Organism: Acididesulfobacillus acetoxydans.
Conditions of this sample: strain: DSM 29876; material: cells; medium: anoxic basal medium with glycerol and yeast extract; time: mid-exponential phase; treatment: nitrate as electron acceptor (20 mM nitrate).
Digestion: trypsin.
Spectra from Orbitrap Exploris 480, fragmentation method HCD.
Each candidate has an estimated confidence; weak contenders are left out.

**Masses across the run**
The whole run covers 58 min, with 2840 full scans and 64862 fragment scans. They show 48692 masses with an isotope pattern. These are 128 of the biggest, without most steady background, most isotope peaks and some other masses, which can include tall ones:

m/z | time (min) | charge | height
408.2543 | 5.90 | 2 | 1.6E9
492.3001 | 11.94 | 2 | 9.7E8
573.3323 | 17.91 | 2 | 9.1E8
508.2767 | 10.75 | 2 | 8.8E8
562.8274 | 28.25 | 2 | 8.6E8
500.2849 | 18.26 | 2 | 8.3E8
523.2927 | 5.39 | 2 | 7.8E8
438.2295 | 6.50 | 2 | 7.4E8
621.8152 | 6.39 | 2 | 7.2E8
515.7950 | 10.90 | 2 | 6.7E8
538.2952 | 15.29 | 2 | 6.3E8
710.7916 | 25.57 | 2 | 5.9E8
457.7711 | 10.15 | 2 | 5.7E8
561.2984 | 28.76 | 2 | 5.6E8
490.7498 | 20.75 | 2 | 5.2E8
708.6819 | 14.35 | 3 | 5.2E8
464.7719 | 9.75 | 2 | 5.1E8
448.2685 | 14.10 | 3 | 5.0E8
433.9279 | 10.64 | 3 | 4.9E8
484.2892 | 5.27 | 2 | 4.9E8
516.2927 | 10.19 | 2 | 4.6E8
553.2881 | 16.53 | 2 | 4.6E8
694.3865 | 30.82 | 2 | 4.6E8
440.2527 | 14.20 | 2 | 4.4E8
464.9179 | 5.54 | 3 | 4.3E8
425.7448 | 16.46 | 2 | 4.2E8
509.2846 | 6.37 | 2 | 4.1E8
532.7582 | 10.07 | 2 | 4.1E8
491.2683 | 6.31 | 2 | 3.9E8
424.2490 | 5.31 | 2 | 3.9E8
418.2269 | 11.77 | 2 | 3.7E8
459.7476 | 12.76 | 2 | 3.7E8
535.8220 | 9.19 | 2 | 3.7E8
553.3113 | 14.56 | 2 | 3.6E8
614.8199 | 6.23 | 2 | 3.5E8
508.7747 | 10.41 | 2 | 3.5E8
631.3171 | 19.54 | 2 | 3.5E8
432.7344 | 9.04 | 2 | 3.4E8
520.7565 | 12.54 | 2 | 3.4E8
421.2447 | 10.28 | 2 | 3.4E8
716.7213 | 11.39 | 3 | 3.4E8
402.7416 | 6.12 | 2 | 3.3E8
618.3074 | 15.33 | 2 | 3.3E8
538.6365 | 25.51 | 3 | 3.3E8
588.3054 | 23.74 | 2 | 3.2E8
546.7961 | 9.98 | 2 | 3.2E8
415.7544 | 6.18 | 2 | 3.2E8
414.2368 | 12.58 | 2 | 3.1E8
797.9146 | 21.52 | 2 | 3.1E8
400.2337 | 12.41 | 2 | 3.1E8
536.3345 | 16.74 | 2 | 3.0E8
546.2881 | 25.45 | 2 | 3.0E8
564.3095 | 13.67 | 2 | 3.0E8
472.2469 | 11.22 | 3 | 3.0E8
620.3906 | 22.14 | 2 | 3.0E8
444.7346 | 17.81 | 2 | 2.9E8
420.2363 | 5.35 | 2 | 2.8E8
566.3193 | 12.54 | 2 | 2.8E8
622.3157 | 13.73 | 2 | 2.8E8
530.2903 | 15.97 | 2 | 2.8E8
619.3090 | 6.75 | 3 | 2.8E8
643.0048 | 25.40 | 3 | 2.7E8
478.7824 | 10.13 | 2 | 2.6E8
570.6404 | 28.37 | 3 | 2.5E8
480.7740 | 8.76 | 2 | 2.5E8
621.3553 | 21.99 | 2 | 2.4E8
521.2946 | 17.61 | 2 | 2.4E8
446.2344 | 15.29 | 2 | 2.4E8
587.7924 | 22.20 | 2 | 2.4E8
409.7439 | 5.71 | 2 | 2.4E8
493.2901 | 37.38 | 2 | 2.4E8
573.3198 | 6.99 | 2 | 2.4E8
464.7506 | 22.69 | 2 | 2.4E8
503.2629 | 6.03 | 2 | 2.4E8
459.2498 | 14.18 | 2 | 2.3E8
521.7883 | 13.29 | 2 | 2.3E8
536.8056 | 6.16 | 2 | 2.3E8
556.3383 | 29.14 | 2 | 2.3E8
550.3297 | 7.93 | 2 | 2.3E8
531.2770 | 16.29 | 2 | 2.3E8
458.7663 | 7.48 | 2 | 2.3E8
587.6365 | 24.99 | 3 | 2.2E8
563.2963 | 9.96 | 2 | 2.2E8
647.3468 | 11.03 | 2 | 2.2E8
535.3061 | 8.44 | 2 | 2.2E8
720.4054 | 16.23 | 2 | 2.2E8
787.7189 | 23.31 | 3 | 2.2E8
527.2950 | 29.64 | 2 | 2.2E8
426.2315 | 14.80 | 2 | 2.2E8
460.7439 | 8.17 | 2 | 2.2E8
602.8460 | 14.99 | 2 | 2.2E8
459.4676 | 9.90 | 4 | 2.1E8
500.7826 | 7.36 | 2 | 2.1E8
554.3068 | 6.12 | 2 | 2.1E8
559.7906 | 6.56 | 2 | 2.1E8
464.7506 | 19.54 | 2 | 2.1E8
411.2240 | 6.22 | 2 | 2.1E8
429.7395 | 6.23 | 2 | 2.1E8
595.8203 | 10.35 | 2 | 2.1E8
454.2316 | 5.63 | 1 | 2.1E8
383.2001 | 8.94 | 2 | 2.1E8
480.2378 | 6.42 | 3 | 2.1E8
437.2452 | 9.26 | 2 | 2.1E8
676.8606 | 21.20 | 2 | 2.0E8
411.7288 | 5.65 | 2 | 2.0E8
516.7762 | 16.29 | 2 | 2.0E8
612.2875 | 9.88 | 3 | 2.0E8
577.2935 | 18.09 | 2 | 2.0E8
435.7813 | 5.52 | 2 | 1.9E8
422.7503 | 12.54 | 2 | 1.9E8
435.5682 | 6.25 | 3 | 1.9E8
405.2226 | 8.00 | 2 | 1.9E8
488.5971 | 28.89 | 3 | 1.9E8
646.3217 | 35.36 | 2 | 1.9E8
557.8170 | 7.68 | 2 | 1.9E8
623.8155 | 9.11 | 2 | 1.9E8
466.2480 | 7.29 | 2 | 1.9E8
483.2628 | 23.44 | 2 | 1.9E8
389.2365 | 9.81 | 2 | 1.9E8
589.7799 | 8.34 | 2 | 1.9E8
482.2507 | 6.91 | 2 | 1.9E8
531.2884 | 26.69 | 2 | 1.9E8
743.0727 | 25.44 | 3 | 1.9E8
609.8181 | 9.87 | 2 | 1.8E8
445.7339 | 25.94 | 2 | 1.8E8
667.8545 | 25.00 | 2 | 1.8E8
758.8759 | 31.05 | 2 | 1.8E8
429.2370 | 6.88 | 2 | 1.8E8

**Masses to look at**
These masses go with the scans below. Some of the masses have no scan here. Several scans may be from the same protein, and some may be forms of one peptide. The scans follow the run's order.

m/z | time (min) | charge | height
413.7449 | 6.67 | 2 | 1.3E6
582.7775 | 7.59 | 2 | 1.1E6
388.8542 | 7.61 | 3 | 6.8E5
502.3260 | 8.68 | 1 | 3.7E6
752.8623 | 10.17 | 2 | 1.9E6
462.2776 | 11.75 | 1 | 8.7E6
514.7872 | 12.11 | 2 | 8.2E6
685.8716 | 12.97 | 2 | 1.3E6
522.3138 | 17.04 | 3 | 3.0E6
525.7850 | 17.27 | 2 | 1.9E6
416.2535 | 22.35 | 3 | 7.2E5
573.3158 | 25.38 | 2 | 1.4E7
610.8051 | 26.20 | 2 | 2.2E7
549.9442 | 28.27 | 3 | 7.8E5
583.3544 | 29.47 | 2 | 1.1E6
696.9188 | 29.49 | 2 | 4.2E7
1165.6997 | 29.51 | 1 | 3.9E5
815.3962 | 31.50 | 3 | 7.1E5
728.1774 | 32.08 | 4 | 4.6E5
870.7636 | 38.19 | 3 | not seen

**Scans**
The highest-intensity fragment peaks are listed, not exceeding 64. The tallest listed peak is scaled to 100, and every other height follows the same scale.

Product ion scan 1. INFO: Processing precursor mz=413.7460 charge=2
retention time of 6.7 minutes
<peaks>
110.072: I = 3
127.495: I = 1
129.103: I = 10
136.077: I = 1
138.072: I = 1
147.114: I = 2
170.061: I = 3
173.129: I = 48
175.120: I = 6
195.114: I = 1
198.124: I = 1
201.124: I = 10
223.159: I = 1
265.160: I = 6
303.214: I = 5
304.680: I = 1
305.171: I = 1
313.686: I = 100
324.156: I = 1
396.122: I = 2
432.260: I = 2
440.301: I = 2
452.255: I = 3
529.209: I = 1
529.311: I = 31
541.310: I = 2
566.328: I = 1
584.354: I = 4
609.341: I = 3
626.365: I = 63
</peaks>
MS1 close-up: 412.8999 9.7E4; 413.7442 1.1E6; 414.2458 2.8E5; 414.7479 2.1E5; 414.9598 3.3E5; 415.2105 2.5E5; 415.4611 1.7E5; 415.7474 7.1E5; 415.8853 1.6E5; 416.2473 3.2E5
Potential peptides:
1. SLPPEKR, 0.99
Protein: precorrin-2 dehydrogenase (DEACI_2415, A0A8S0XXH9)
Annotation: 173.129 [a(2)], 175.120 [y(1)], 195.114 [internal-PP], 201.124 [b(2)], 265.160 [y(4) 2+], 303.214 [y(2)], 304.680 [y(5)-H2O 2+], 305.171 [y(5)-NH3 2+], 313.686 [y(5) 2+], 324.156 [internal-PPE], 432.260 [y(3)], 452.255 [internal-PPEK], 529.311 [y(4)], 609.341 [y(5)-NH3], 626.365 [y(5)]

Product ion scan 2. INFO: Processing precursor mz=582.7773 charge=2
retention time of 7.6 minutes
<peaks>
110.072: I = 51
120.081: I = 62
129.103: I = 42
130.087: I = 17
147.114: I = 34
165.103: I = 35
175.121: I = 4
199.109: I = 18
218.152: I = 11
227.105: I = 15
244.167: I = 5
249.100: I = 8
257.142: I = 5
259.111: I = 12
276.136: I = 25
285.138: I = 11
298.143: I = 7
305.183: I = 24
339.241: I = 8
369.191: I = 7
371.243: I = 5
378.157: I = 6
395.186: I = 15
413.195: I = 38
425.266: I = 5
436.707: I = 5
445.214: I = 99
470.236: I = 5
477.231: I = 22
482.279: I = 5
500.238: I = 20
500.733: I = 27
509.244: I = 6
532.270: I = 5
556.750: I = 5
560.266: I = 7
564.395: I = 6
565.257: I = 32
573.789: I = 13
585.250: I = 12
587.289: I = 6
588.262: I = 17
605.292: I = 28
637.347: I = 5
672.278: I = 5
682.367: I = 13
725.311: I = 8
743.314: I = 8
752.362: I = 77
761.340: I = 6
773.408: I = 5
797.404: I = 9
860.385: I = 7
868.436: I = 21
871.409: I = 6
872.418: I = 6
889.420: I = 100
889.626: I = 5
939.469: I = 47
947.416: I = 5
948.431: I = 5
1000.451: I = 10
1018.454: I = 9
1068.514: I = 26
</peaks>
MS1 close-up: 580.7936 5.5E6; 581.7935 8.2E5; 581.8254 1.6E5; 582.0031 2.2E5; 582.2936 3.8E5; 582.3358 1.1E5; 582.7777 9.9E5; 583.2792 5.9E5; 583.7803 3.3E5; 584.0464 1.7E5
Potential peptides:
1. FQHFQGDSAK, 0.99
Protein: Altronate oxidoreductase (DEACI_0488, A0A8S0VYP0)
Annotation: 110.072 [imm H], 120.081 [imm F], 129.103 [y(1)-H2O], 130.087 [y(1)-NH3], 147.114 [y(1)], 218.152 [y(2)], 257.142 [internal-HF-CO], 259.111 [b(2)-NH3], 276.136 [b(2)], 285.138 [internal-HF], 305.183 [y(3)], 395.186 [b(3)-H2O], 413.195 [b(3)], 436.707 [y(8)-NH3 2+], 445.214 [y(8) 2+], 477.231 [y(5)], 500.238 [y(9)-H2O 2+], 500.733 [y(9)-NH3 2+], 509.244 [y(9) 2+], 532.270 [a(4)], 560.266 [b(4)], 587.289 [y(6)-H2O], 588.262 [y(6)-NH3], 605.292 [y(6)], 752.362 [y(7)], 860.385 [b(7)], 871.409 [y(8)-H2O], 872.418 [y(8)-H2O M+1], 889.420 [y(8)], 947.416 [b(8)], 1000.451 [y(9)-NH3], 1018.454 [b(9)]

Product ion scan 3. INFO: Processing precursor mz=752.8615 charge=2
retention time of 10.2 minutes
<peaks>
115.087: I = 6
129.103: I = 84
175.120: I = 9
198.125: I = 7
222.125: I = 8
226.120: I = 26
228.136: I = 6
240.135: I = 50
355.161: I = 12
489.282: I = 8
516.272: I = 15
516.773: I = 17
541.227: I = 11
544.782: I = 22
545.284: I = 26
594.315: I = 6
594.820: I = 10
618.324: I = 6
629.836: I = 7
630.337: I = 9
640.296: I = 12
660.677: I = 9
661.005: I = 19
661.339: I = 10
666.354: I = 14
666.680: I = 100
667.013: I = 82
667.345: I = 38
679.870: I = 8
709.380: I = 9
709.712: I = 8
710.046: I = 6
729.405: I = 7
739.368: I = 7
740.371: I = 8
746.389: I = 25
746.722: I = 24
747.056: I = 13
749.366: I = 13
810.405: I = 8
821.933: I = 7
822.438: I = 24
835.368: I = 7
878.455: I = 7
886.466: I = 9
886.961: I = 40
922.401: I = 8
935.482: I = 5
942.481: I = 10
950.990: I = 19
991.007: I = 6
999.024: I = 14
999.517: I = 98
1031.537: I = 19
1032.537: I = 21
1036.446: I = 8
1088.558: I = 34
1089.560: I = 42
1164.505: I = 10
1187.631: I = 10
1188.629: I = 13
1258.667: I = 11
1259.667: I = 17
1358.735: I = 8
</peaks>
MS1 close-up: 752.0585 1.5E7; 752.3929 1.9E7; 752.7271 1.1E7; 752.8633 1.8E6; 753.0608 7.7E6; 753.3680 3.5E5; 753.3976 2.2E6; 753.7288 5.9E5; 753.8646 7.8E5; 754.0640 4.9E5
Potential peptides:
1. GLGLGANSGGSGSGGNSR, 0.90
Protein: ABC transporter (DEACI_0876, A0A8S0WLX2)
Annotation: 175.120 [y(1)], 228.136 [b(3)], 835.368 [y(10)], 922.401 [y(11)], 1036.446 [y(12)], 1164.505 [y(14)]
Probable co-eluting peptide: EKPQEGEVVAVGPGKMEKGER (3+, m/z 752.06): 489.282 [y(4)], 618.324 [y(5)], 749.366 [y(6)], 1031.537 [y(9)], 1088.558 [y(10)], 1187.631 [y(11)], 1258.667 [y(12)]

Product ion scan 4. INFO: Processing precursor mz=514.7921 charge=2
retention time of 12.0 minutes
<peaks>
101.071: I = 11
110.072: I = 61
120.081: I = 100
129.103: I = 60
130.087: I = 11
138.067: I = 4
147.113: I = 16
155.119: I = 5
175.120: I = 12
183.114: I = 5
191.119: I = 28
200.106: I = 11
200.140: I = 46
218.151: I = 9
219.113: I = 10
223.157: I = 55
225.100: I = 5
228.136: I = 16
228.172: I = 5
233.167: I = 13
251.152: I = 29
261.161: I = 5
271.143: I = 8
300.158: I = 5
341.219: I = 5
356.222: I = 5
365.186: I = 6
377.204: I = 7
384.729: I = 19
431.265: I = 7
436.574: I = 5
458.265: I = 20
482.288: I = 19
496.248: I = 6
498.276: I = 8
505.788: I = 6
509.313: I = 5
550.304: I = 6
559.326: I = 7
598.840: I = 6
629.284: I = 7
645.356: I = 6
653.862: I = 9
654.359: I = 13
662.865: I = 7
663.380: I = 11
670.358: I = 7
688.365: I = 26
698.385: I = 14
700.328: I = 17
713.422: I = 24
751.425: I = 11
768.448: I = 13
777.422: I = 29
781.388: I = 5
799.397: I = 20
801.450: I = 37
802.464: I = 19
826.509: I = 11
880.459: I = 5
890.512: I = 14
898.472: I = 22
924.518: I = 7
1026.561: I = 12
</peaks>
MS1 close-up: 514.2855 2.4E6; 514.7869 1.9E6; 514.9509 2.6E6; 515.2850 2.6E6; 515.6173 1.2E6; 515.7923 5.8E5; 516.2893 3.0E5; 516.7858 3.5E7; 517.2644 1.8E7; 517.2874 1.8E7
Potential peptides:
1. NLIEQGQVK, 0.90
Protein: precorrin-2 dehydrogenase (DEACI_2415, A0A8S0XXH9)
Annotation: 101.071 [imm Q], 129.103 [y(1)-H2O], 130.087 [y(1)-NH3], 147.113 [y(1)], 200.140 [a(2)], 228.136 [b(2)], 228.172 [y(2)-H2O], 341.219 [b(3)], 431.265 [y(4)], 505.788 [prec-H2O 2+], 559.326 [y(5)], 670.358 [y(6)-H2O], 688.365 [y(6)], 801.450 [y(7)]
Probable co-eluting peptide: FAQAVKVVADHTEK (3+, m/z 514.95): 219.113 [b(2)], 377.204 [y(3)], 700.328 [y(6)], 799.397 [y(7)], 898.472 [y(8)], 1026.561 [y(9)]

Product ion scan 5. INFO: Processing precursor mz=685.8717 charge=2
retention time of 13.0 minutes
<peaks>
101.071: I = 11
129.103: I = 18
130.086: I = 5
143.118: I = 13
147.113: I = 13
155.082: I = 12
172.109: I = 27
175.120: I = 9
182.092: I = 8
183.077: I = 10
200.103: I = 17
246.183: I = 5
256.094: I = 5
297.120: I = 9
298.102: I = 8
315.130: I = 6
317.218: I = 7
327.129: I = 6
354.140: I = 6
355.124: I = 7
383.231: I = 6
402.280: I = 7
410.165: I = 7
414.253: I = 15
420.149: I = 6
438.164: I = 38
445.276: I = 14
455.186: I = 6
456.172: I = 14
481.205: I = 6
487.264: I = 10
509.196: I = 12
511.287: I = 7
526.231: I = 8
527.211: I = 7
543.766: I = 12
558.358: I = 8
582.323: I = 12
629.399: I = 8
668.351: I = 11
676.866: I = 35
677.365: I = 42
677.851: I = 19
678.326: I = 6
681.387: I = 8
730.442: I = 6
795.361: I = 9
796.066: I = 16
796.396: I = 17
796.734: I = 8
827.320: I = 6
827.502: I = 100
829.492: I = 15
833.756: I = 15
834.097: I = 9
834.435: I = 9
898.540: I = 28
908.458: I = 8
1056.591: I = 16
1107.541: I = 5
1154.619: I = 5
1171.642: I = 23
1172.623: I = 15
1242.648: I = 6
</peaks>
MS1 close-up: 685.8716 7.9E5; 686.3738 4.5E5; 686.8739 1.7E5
Potential peptides:
1. QADGTAPTAIQAVK, 0.99
Protein: Uncharacterized protein (DEACI_3482, A0A8S0X1B7)
Annotation: 101.071 [a(1)], 129.103 [y(1)-H2O], 130.086 [y(1)-NH3], 147.113 [y(1)], 172.109 [a(2)], 182.092 [b(2)-H2O], 183.077 [b(2)-NH3], 200.103 [b(2)], 246.183 [y(2)], 297.120 [b(3)-H2O], 298.102 [b(3)-NH3], 315.130 [b(3)], 317.218 [y(3)], 354.140 [b(4)-H2O], 355.124 [b(4)-NH3], 383.231 [internal-PTAI], 414.253 [y(8) 2+], 445.276 [y(4)], 455.186 [b(5)-H2O], 456.172 [b(5)-NH3], 511.287 [internal-PTAIQ], 526.231 [b(6)-H2O], 527.211 [b(6)-NH3], 558.358 [y(5)], 582.323 [internal-PTAIQA], 629.399 [y(6)], 676.866 [prec-H2O 2+], 677.365 [prec-NH3 2+], 730.442 [y(7)], 795.361 [b(9)-H2O], 827.502 [y(8)], 898.540 [y(9)], 908.458 [b(10)-H2O], 1056.591 [y(11)], 1107.541 [b(12)-H2O], 1154.619 [y(12)-NH3], 1171.642 [y(12)], 1242.648 [y(13)]

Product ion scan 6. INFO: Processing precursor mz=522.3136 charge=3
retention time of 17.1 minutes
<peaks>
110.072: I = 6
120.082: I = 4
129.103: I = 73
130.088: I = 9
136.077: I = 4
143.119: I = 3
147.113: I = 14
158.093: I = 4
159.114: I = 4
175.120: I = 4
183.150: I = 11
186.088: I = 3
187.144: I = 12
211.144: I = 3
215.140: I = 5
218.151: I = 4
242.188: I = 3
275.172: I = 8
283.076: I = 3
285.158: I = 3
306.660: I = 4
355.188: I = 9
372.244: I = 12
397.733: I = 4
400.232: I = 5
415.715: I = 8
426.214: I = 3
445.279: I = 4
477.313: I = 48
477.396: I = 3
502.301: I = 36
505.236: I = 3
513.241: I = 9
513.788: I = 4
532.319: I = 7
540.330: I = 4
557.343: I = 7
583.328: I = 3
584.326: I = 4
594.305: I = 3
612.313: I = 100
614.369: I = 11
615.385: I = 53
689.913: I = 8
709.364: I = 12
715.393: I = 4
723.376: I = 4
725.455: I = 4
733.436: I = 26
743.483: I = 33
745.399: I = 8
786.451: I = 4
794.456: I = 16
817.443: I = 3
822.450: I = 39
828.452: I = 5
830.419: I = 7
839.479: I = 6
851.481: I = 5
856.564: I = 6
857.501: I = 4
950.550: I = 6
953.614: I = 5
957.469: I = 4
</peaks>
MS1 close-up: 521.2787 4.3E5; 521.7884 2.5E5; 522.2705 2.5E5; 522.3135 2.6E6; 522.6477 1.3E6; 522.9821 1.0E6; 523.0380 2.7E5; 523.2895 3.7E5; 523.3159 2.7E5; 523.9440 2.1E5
Potential peptides:
1. VSGRPDPLKLGGIGAK, 0.99
Protein: ATP-dependent 6-phosphofructokinase (pfkA, A0A8S0WH36)
Annotation: 129.103 [y(1)-H2O], 130.088 [y(1)-NH3], 147.113 [y(1)], 159.114 [a(2)], 183.150 [internal-PL-CO], 211.144 [internal-PL], 218.151 [y(2)], 242.188 [internal-LK], 275.172 [y(3)], 285.158 [internal-GGIG], 306.660 [b(6) 2+], 355.188 [b(7) 2+], 372.244 [y(8) 2+], 400.232 [b(4)], 426.214 [internal-GRPD], 445.279 [y(5)], 477.313 [y(10) 2+], 502.301 [y(6)], 532.319 [b(10) 2+], 594.305 [b(6)-H2O], 612.313 [b(6)], 615.385 [y(7)], 689.913 [y(14) 2+], 709.364 [b(7)], 733.436 [y(15) 2+], 743.483 [y(8)], 794.456 [a(8)], 822.450 [b(8)], 856.564 [y(9)], 950.550 [b(9)], 953.614 [y(10)]

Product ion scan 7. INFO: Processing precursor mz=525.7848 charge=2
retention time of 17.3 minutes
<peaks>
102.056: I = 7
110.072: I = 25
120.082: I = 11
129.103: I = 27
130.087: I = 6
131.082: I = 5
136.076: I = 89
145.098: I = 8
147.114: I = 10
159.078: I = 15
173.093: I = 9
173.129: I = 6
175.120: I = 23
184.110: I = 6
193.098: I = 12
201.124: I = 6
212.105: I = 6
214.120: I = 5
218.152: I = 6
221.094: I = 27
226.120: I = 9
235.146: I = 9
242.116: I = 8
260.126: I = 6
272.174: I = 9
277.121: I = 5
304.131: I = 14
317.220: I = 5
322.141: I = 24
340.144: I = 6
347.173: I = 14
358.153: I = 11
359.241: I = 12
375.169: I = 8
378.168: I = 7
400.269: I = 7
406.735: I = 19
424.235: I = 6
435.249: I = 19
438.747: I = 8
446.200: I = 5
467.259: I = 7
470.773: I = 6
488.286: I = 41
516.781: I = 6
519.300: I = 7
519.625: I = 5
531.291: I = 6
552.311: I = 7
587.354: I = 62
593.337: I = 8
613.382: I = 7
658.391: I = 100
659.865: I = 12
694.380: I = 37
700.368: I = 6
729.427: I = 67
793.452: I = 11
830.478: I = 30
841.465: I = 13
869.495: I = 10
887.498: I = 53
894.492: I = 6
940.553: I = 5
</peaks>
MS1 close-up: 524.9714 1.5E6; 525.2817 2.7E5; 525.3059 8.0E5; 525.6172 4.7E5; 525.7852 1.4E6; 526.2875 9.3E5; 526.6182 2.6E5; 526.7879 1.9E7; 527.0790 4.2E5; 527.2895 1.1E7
Potential peptides:
1. YGTAAVEALR, 0.99
Protein: ATP-dependent 6-phosphofructokinase (pfkA, A0A8S0WH36)
Annotation: 102.056 [imm E], 131.082 [internal-GT-CO], 136.076 [imm Y], 145.098 [internal-TA-CO], 159.078 [internal-GT], 173.093 [internal-TA], 175.120 [y(1)], 193.098 [a(2)], 221.094 [b(2)], 304.131 [b(3)-H2O], 322.141 [b(3)], 359.241 [y(3)], 375.169 [b(4)-H2O], 406.735 [y(8)-H2O 2+], 435.249 [y(9)-H2O 2+], 488.286 [y(4)], 516.781 [prec-H2O 2+], 587.354 [y(5)], 658.391 [y(6)], 729.427 [y(7)], 830.478 [y(8)], 869.495 [y(9)-H2O], 887.498 [y(9)]
Probable co-eluting peptide: GYHLYVGGNGGVKPR (3+, m/z 525.28): 272.174 [y(2)], 358.153 [b(3)], 400.269 [y(3)], 613.382 [y(6)], 841.465 [y(9)]

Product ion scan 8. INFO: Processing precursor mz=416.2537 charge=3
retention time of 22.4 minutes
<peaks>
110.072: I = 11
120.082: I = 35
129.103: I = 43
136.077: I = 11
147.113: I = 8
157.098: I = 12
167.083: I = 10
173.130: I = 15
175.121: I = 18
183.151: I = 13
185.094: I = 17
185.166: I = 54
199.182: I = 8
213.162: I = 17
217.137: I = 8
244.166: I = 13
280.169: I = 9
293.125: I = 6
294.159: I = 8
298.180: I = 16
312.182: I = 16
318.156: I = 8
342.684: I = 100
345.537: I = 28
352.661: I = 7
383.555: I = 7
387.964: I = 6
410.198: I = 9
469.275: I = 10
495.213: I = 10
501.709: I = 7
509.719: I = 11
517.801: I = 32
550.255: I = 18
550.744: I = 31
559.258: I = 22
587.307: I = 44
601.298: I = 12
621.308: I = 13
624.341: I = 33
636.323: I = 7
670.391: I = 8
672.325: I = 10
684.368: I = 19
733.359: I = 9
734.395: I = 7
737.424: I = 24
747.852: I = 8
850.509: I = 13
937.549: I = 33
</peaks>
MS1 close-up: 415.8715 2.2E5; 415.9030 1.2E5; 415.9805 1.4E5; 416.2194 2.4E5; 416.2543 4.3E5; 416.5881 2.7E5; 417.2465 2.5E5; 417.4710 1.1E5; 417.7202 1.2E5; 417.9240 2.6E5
Potential peptides:
1. VLPSLLGYKEK, 0.99
Protein: Altronate oxidoreductase (DEACI_0488, A0A8S0VYP0)
Annotation: 129.103 [y(1)-H2O], 136.077 [imm Y], 147.113 [y(1)], 185.166 [a(2)], 213.162 [b(2)], 280.169 [internal-LPS-H2O], 298.180 [internal-LPS], 345.537 [y(9) 3+], 469.275 [y(8) 2+], 517.801 [y(9) 2+], 624.341 [y(5)], 737.424 [y(6)], 850.509 [y(7)], 937.549 [y(8)]

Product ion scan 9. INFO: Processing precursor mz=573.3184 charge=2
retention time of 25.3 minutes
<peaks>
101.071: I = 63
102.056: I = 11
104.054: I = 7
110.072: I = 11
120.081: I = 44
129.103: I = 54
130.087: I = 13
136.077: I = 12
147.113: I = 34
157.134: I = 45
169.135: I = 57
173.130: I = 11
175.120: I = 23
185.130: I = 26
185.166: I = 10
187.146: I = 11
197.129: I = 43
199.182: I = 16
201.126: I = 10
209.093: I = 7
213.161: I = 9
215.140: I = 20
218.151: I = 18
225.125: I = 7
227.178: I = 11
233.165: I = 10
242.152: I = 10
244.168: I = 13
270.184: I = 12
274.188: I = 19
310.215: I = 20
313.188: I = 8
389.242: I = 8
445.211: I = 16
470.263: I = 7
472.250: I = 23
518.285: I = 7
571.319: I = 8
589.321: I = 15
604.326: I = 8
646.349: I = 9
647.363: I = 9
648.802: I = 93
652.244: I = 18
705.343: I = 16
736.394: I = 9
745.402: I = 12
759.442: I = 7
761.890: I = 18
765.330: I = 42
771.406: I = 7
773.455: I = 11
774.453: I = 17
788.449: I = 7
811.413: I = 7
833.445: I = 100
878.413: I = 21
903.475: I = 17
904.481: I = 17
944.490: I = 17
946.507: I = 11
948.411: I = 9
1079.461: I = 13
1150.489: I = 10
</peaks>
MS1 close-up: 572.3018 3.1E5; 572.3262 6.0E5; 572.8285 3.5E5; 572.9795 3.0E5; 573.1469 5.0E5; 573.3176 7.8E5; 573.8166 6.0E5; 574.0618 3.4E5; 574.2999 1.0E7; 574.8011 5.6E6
Potential peptides:
1. ALQPFAEIEK, 0.99
Protein: DNA polymerase beta domain protein region (DEACI_0425, A0A8S0XAH2)
Annotation: 101.071 [imm Q], 102.056 [imm E], 120.081 [imm F], 129.103 [y(1)-H2O], 130.087 [y(1)-NH3], 147.113 [y(1)], 157.134 [a(2)], 185.130 [b(2)], 313.188 [b(3)], 389.242 [y(3)], 445.211 [internal-PFAE], 472.250 [y(8)-H2O 2+], 518.285 [y(4)], 589.321 [y(5)], 736.394 [y(6)], 833.445 [y(7)]

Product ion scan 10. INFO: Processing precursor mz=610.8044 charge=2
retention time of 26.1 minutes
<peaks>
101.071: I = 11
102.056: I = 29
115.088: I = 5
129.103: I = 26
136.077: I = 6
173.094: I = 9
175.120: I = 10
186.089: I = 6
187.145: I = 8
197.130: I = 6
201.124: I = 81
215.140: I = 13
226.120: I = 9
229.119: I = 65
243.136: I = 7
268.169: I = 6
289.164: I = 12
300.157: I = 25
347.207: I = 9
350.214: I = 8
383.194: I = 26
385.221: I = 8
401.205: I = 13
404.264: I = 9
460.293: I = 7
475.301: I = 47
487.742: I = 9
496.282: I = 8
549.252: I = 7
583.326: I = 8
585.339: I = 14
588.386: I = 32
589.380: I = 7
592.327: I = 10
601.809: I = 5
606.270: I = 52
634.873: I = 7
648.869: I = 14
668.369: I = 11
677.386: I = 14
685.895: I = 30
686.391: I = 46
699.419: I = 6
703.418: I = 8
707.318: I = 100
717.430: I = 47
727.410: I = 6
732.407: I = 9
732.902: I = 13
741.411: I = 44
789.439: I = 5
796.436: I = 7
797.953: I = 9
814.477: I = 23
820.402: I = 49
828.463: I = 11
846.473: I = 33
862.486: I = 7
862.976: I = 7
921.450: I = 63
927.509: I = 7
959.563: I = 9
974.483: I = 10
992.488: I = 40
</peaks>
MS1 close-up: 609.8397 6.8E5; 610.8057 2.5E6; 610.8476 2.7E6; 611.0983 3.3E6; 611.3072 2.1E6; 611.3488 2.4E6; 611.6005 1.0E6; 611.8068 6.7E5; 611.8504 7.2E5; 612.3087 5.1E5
Potential peptides:
1. DLATLTGMENR, 0.99
Protein: ATP-dependent 6-phosphofructokinase (pfkA, A0A8S0WH36)
Annotation: 102.056 [imm E], 173.094 [internal-AT], 175.120 [y(1)], 187.145 [internal-TL-CO], 197.130 [internal-TL-H2O], 201.124 [a(2)], 215.140 [internal-TL], 229.119 [b(2)], 289.164 [y(2)], 300.157 [b(3)], 383.194 [b(4)-H2O], 401.205 [b(4)], 487.742 [y(9)-H2O 2+], 496.282 [b(5)-H2O], 549.252 [y(4)], 606.270 [y(5)], 707.318 [y(6)], 820.402 [y(7)], 921.450 [y(8)], 974.483 [y(9)-H2O], 992.488 [y(9)]

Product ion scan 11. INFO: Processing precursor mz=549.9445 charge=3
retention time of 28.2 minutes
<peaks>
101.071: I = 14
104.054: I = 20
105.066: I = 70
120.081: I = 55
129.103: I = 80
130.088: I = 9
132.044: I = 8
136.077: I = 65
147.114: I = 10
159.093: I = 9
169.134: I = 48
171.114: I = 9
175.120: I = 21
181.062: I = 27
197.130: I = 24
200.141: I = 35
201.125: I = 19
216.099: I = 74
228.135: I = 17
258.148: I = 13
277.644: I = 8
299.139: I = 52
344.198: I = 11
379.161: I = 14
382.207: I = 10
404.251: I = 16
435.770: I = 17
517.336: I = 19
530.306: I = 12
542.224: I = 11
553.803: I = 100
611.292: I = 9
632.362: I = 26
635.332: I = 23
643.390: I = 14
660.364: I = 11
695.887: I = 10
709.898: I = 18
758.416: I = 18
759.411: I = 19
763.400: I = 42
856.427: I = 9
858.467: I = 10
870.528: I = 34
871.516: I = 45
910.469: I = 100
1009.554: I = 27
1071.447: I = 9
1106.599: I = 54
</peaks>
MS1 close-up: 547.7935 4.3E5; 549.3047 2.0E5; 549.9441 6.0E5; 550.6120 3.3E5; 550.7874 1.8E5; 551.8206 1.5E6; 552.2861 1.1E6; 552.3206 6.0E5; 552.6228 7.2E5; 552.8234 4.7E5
Potential peptides:
1. SQYYPVFMDLKEK, 0.99
Protein: precorrin-2 dehydrogenase (DEACI_2415, A0A8S0XXH9)
Annotation: 101.071 [imm Q], 104.054 [imm M], 120.081 [imm F], 129.103 [y(1)-H2O], 130.088 [y(1)-NH3], 136.077 [imm Y], 147.114 [y(1)], 169.134 [internal-PV-CO], 197.130 [internal-PV], 216.099 [b(2)], 258.148 [y(2)-H2O], 344.198 [internal-PVF], 379.161 [b(3)], 382.207 [y(6) 2+], 404.251 [y(3)], 517.336 [y(4)], 542.224 [b(4)], 553.803 [y(9) 2+], 632.362 [y(5)], 635.332 [y(10) 2+], 763.400 [y(6)], 910.469 [y(7)], 1009.554 [y(8)], 1106.599 [y(9)]

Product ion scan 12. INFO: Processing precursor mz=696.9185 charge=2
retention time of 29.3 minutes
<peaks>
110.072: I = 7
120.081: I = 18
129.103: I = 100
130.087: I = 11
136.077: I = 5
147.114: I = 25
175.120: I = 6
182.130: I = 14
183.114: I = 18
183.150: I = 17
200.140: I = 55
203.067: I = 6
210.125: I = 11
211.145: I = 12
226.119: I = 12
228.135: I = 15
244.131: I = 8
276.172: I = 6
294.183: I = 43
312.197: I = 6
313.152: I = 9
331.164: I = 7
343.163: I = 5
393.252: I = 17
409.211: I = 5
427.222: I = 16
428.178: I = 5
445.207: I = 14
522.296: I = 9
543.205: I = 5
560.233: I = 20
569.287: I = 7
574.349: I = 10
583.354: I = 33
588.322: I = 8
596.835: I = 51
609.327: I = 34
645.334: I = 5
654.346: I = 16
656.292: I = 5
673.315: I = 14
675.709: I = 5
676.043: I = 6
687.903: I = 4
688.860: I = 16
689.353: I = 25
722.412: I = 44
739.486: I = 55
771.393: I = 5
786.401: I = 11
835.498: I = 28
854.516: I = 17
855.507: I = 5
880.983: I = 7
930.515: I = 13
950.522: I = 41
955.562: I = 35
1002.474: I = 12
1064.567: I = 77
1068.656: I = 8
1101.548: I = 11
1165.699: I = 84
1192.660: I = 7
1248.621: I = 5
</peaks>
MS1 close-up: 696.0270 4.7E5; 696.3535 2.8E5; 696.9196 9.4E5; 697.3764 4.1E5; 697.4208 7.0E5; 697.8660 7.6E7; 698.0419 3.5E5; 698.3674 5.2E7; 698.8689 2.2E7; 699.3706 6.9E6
Potential peptides:
1. QVPLTDPVLLAAR, 0.99
Protein: ATP-dependent 6-phosphofructokinase (pfkA, A0A8S0WH36)
Annotation: 175.120 [y(1)], 200.140 [a(2)], 210.125 [b(2)-H2O], 228.135 [b(2)], 427.222 [internal-PLTD], 522.296 [b(5)-NH3], 574.349 [y(11)-H2O 2+], 583.354 [y(11) 2+], 654.346 [b(6)], 739.486 [y(7)], 854.516 [y(8)], 955.562 [y(9)], 1068.656 [y(10)], 1165.699 [y(11)]
Probable co-eluting peptide: SDKNDILSEVFK (2+, m/z 697.87): 147.114 [y(1)], 203.067 [b(2)], 294.183 [y(2)], 331.164 [b(3)], 393.252 [y(3)], 445.207 [b(4)], 560.233 [b(5)], 609.327 [y(5)], 673.315 [b(6)], 722.412 [y(6)], 786.401 [b(7)], 835.498 [y(7)], 950.522 [y(8)], 1002.474 [b(9)], 1064.567 [y(9)], 1101.548 [b(10)], 1192.660 [y(10)], 1248.621 [b(11)]

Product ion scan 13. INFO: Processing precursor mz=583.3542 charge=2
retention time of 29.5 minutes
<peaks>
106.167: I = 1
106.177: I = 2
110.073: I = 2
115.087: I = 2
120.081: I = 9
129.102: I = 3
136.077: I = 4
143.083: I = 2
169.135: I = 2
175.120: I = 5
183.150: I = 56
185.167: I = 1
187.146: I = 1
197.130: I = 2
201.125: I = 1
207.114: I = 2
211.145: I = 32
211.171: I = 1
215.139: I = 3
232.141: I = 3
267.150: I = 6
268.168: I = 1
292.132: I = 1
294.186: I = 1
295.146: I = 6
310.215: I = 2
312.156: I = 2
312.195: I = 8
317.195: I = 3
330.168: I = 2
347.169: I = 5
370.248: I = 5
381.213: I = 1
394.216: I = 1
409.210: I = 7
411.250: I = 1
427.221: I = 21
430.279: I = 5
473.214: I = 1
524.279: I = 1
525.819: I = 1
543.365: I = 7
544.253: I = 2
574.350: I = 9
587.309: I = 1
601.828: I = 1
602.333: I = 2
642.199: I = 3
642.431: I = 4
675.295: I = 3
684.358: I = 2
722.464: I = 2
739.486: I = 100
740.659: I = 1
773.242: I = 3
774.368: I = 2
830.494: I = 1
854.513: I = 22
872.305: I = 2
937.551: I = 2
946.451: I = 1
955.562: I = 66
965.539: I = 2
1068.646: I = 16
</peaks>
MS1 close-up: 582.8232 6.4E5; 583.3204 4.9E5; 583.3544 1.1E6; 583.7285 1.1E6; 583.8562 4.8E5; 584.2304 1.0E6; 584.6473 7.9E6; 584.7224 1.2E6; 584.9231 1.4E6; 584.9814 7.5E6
Against scan 12, the neutral mass is about 227.13 Da lighter. The two peak together, so the shorter may have broken off the longer in the ion source. The peaks in common include scan 12's y(1), y(7), y(8), y(9) and y(10). Shifted by that mass: that scan's b(6) to 427.221 (b(4) here).
Potential peptides:
1. PLTDPVLLAAR, 0.99
Protein: ATP-dependent 6-phosphofructokinase (pfkA, A0A8S0WH36)
Annotation: 115.087 [internal-AA-CO], 143.083 [internal-AA], 169.135 [internal-PV-CO], 175.120 [y(1)], 183.150 [a(2)], 187.146 [internal-LT-CO], 197.130 [internal-PV], 211.145 [b(2)], 215.139 [internal-LT], 294.186 [b(3)-H2O], 310.215 [internal-PVL], 312.156 [internal-DPV], 312.195 [b(3)], 317.195 [y(3)], 330.168 [internal-LTD], 370.248 [y(7) 2+], 409.210 [b(4)-H2O], 427.221 [b(4)], 430.279 [y(4)], 524.279 [b(5)], 525.819 [y(10)-H2O 2+], 543.365 [y(5)], 574.350 [prec-H2O 2+], 642.431 [y(6)], 722.464 [y(7)-NH3], 739.486 [y(7)], 854.513 [y(8)], 937.551 [y(9)-H2O], 955.562 [y(9)], 1068.646 [y(10)]

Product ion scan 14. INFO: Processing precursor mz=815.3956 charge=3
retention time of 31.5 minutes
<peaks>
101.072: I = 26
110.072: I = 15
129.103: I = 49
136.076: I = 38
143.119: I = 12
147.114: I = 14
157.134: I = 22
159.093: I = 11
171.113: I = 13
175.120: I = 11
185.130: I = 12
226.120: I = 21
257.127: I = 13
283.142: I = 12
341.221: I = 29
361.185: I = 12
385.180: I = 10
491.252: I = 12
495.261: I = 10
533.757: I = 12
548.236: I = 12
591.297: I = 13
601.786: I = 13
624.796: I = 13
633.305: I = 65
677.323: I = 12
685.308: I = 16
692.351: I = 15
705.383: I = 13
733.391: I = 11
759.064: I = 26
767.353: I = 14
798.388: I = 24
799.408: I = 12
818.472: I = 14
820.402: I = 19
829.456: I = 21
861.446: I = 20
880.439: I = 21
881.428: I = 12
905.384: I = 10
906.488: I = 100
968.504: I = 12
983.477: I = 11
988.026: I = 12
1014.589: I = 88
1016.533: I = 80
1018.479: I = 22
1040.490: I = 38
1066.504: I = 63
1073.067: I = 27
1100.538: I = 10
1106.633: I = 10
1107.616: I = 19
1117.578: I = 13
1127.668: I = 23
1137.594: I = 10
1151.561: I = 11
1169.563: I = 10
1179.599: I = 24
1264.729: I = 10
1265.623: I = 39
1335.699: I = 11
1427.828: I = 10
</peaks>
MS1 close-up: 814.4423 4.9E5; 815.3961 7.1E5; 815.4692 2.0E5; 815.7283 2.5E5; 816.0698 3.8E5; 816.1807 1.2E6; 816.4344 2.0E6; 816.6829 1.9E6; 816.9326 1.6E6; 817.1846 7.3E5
Potential peptides:
1. AAQIHDMIADLPQGYQTMVGER, 0.99
Protein: ABC transporter (DEACI_0876, A0A8S0WLX2)
Annotation: 101.072 [imm Q], 110.072 [imm H], 136.076 [imm Y], 175.120 [y(1)], 283.142 [internal-PQG], 361.185 [y(3)], 533.757 [b(10) 2+], 591.297 [y(5)], 624.796 [y(11)-NH3 2+], 633.305 [y(11) 2+], 692.351 [y(6)], 767.353 [b(7)], 820.402 [y(7)], 880.439 [b(8)], 983.477 [y(8)], 1040.490 [y(9)], 1066.504 [b(10)], 1151.561 [y(20) 2+], 1179.599 [b(11)]
Probable co-eluting peptide: AIKEYGAQQQIGYPDTAYHLPVITALSGEK (4+, m/z 816.18): 147.114 [y(1)], 185.130 [b(2)], 705.383 [y(7)], 733.391 [b(7)], 818.472 [y(8)], 1014.589 [y(10)], 1117.578 [b(10)], 1127.668 [y(11)], 1264.729 [y(12)]

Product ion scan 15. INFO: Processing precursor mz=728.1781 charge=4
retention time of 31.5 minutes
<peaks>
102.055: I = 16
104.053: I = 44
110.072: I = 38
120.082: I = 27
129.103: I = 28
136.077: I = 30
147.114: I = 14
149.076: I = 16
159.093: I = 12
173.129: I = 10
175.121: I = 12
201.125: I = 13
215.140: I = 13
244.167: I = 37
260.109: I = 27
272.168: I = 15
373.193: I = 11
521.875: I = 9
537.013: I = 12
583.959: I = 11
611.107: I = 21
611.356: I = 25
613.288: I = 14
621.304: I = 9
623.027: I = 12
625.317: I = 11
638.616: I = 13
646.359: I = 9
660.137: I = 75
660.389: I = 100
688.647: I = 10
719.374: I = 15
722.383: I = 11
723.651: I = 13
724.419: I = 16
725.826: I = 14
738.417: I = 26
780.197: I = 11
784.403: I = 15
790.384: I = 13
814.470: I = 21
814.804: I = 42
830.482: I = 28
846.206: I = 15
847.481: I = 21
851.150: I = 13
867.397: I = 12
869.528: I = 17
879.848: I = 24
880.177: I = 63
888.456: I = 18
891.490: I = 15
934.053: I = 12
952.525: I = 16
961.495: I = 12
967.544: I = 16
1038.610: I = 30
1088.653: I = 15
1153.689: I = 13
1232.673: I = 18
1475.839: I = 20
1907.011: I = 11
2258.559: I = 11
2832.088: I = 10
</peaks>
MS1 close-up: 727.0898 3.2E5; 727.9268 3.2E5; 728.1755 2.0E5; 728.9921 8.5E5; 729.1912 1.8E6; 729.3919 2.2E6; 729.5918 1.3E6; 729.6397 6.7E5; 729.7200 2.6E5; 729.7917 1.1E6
Potential peptides: no confident match

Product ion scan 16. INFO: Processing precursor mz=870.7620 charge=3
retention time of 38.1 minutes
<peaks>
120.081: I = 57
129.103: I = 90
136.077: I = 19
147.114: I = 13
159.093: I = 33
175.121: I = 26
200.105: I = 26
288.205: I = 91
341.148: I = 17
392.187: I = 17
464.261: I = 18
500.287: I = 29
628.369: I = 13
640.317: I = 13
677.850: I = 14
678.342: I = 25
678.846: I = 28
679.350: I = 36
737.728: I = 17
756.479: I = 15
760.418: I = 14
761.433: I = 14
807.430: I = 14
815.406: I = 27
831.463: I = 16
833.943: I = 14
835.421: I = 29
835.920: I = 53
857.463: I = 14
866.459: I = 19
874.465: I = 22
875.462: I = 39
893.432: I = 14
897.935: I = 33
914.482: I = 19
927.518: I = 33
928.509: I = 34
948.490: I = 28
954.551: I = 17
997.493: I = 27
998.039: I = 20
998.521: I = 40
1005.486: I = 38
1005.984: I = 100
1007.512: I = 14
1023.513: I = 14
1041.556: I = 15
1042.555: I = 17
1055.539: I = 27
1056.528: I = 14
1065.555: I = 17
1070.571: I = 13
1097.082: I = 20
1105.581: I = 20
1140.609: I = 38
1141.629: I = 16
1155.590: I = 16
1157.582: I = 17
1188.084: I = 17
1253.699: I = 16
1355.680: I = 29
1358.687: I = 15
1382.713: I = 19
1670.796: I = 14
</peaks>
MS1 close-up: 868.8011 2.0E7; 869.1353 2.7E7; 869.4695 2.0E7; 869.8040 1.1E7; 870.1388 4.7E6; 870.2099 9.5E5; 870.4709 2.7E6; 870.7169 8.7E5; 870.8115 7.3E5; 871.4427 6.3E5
Potential peptides: no peptide assigned

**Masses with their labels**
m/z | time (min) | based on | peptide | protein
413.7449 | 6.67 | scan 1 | SLPPEKR | precorrin-2 dehydrogenase (A0A8S0XXH9)
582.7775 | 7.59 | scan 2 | FQHFQGDSAK | Altronate oxidoreductase (A0A8S0VYP0)
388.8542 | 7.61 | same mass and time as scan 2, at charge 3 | FQHFQGDSAK | Altronate oxidoreductase (A0A8S0VYP0)
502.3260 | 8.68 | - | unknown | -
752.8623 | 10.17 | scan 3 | GLGLGANSGGSGSGGNSR | ABC transporter (A0A8S0WLX2)
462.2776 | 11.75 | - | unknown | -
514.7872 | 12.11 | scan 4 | NLIEQGQVK | precorrin-2 dehydrogenase (A0A8S0XXH9)
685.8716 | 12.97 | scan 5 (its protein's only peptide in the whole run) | QADGTAPTAIQAVK | Uncharacterized protein (A0A8S0X1B7) (rests on one peptide)
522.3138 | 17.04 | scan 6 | VSGRPDPLKLGGIGAK | pfkA
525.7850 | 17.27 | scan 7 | YGTAAVEALR | pfkA
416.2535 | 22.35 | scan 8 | VLPSLLGYKEK | Altronate oxidoreductase (A0A8S0VYP0)
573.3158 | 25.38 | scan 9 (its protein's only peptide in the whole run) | ALQPFAEIEK | DNA polymerase beta domain protein region (A0A8S0XAH2) (rests on one peptide)
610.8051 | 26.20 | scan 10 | DLATLTGMENR | pfkA
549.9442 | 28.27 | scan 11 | SQYYPVFMDLKEK | precorrin-2 dehydrogenase (A0A8S0XXH9)
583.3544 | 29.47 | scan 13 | PLTDPVLLAAR | pfkA
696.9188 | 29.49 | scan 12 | QVPLTDPVLLAAR | pfkA
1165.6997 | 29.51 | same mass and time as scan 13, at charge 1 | PLTDPVLLAAR | pfkA
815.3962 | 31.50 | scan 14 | AAQIHDMIADLPQGYQTMVGER | ABC transporter (A0A8S0WLX2)
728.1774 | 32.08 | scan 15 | unknown | -
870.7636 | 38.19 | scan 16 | unknown | -

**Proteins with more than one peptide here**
- Scans 1, 4 and 11: 3 peptides of precorrin-2 dehydrogenase (DEACI_2415, A0A8S0XXH9). These scans cover residues 2-14, 169-175 and 189-197 of its 212 residues.
- Scans 2 and 8: 2 peptides of Altronate oxidoreductase (DEACI_0488, A0A8S0VYP0). These scans cover residues 168-177 and 385-395 of its 508 residues.
- Scans 3 and 14: 2 peptides of ABC transporter (DEACI_0876, A0A8S0WLX2). These scans cover residues 7-24 and 492-513 of its 639 residues.
- Scans 6, 7, 10, 12 and 13: 5 peptides of ATP-dependent 6-phosphofructokinase (pfkA, A0A8S0WH36). These scans cover residues 248-263, 267-277, 301-310 and 339-351 of its 359 residues.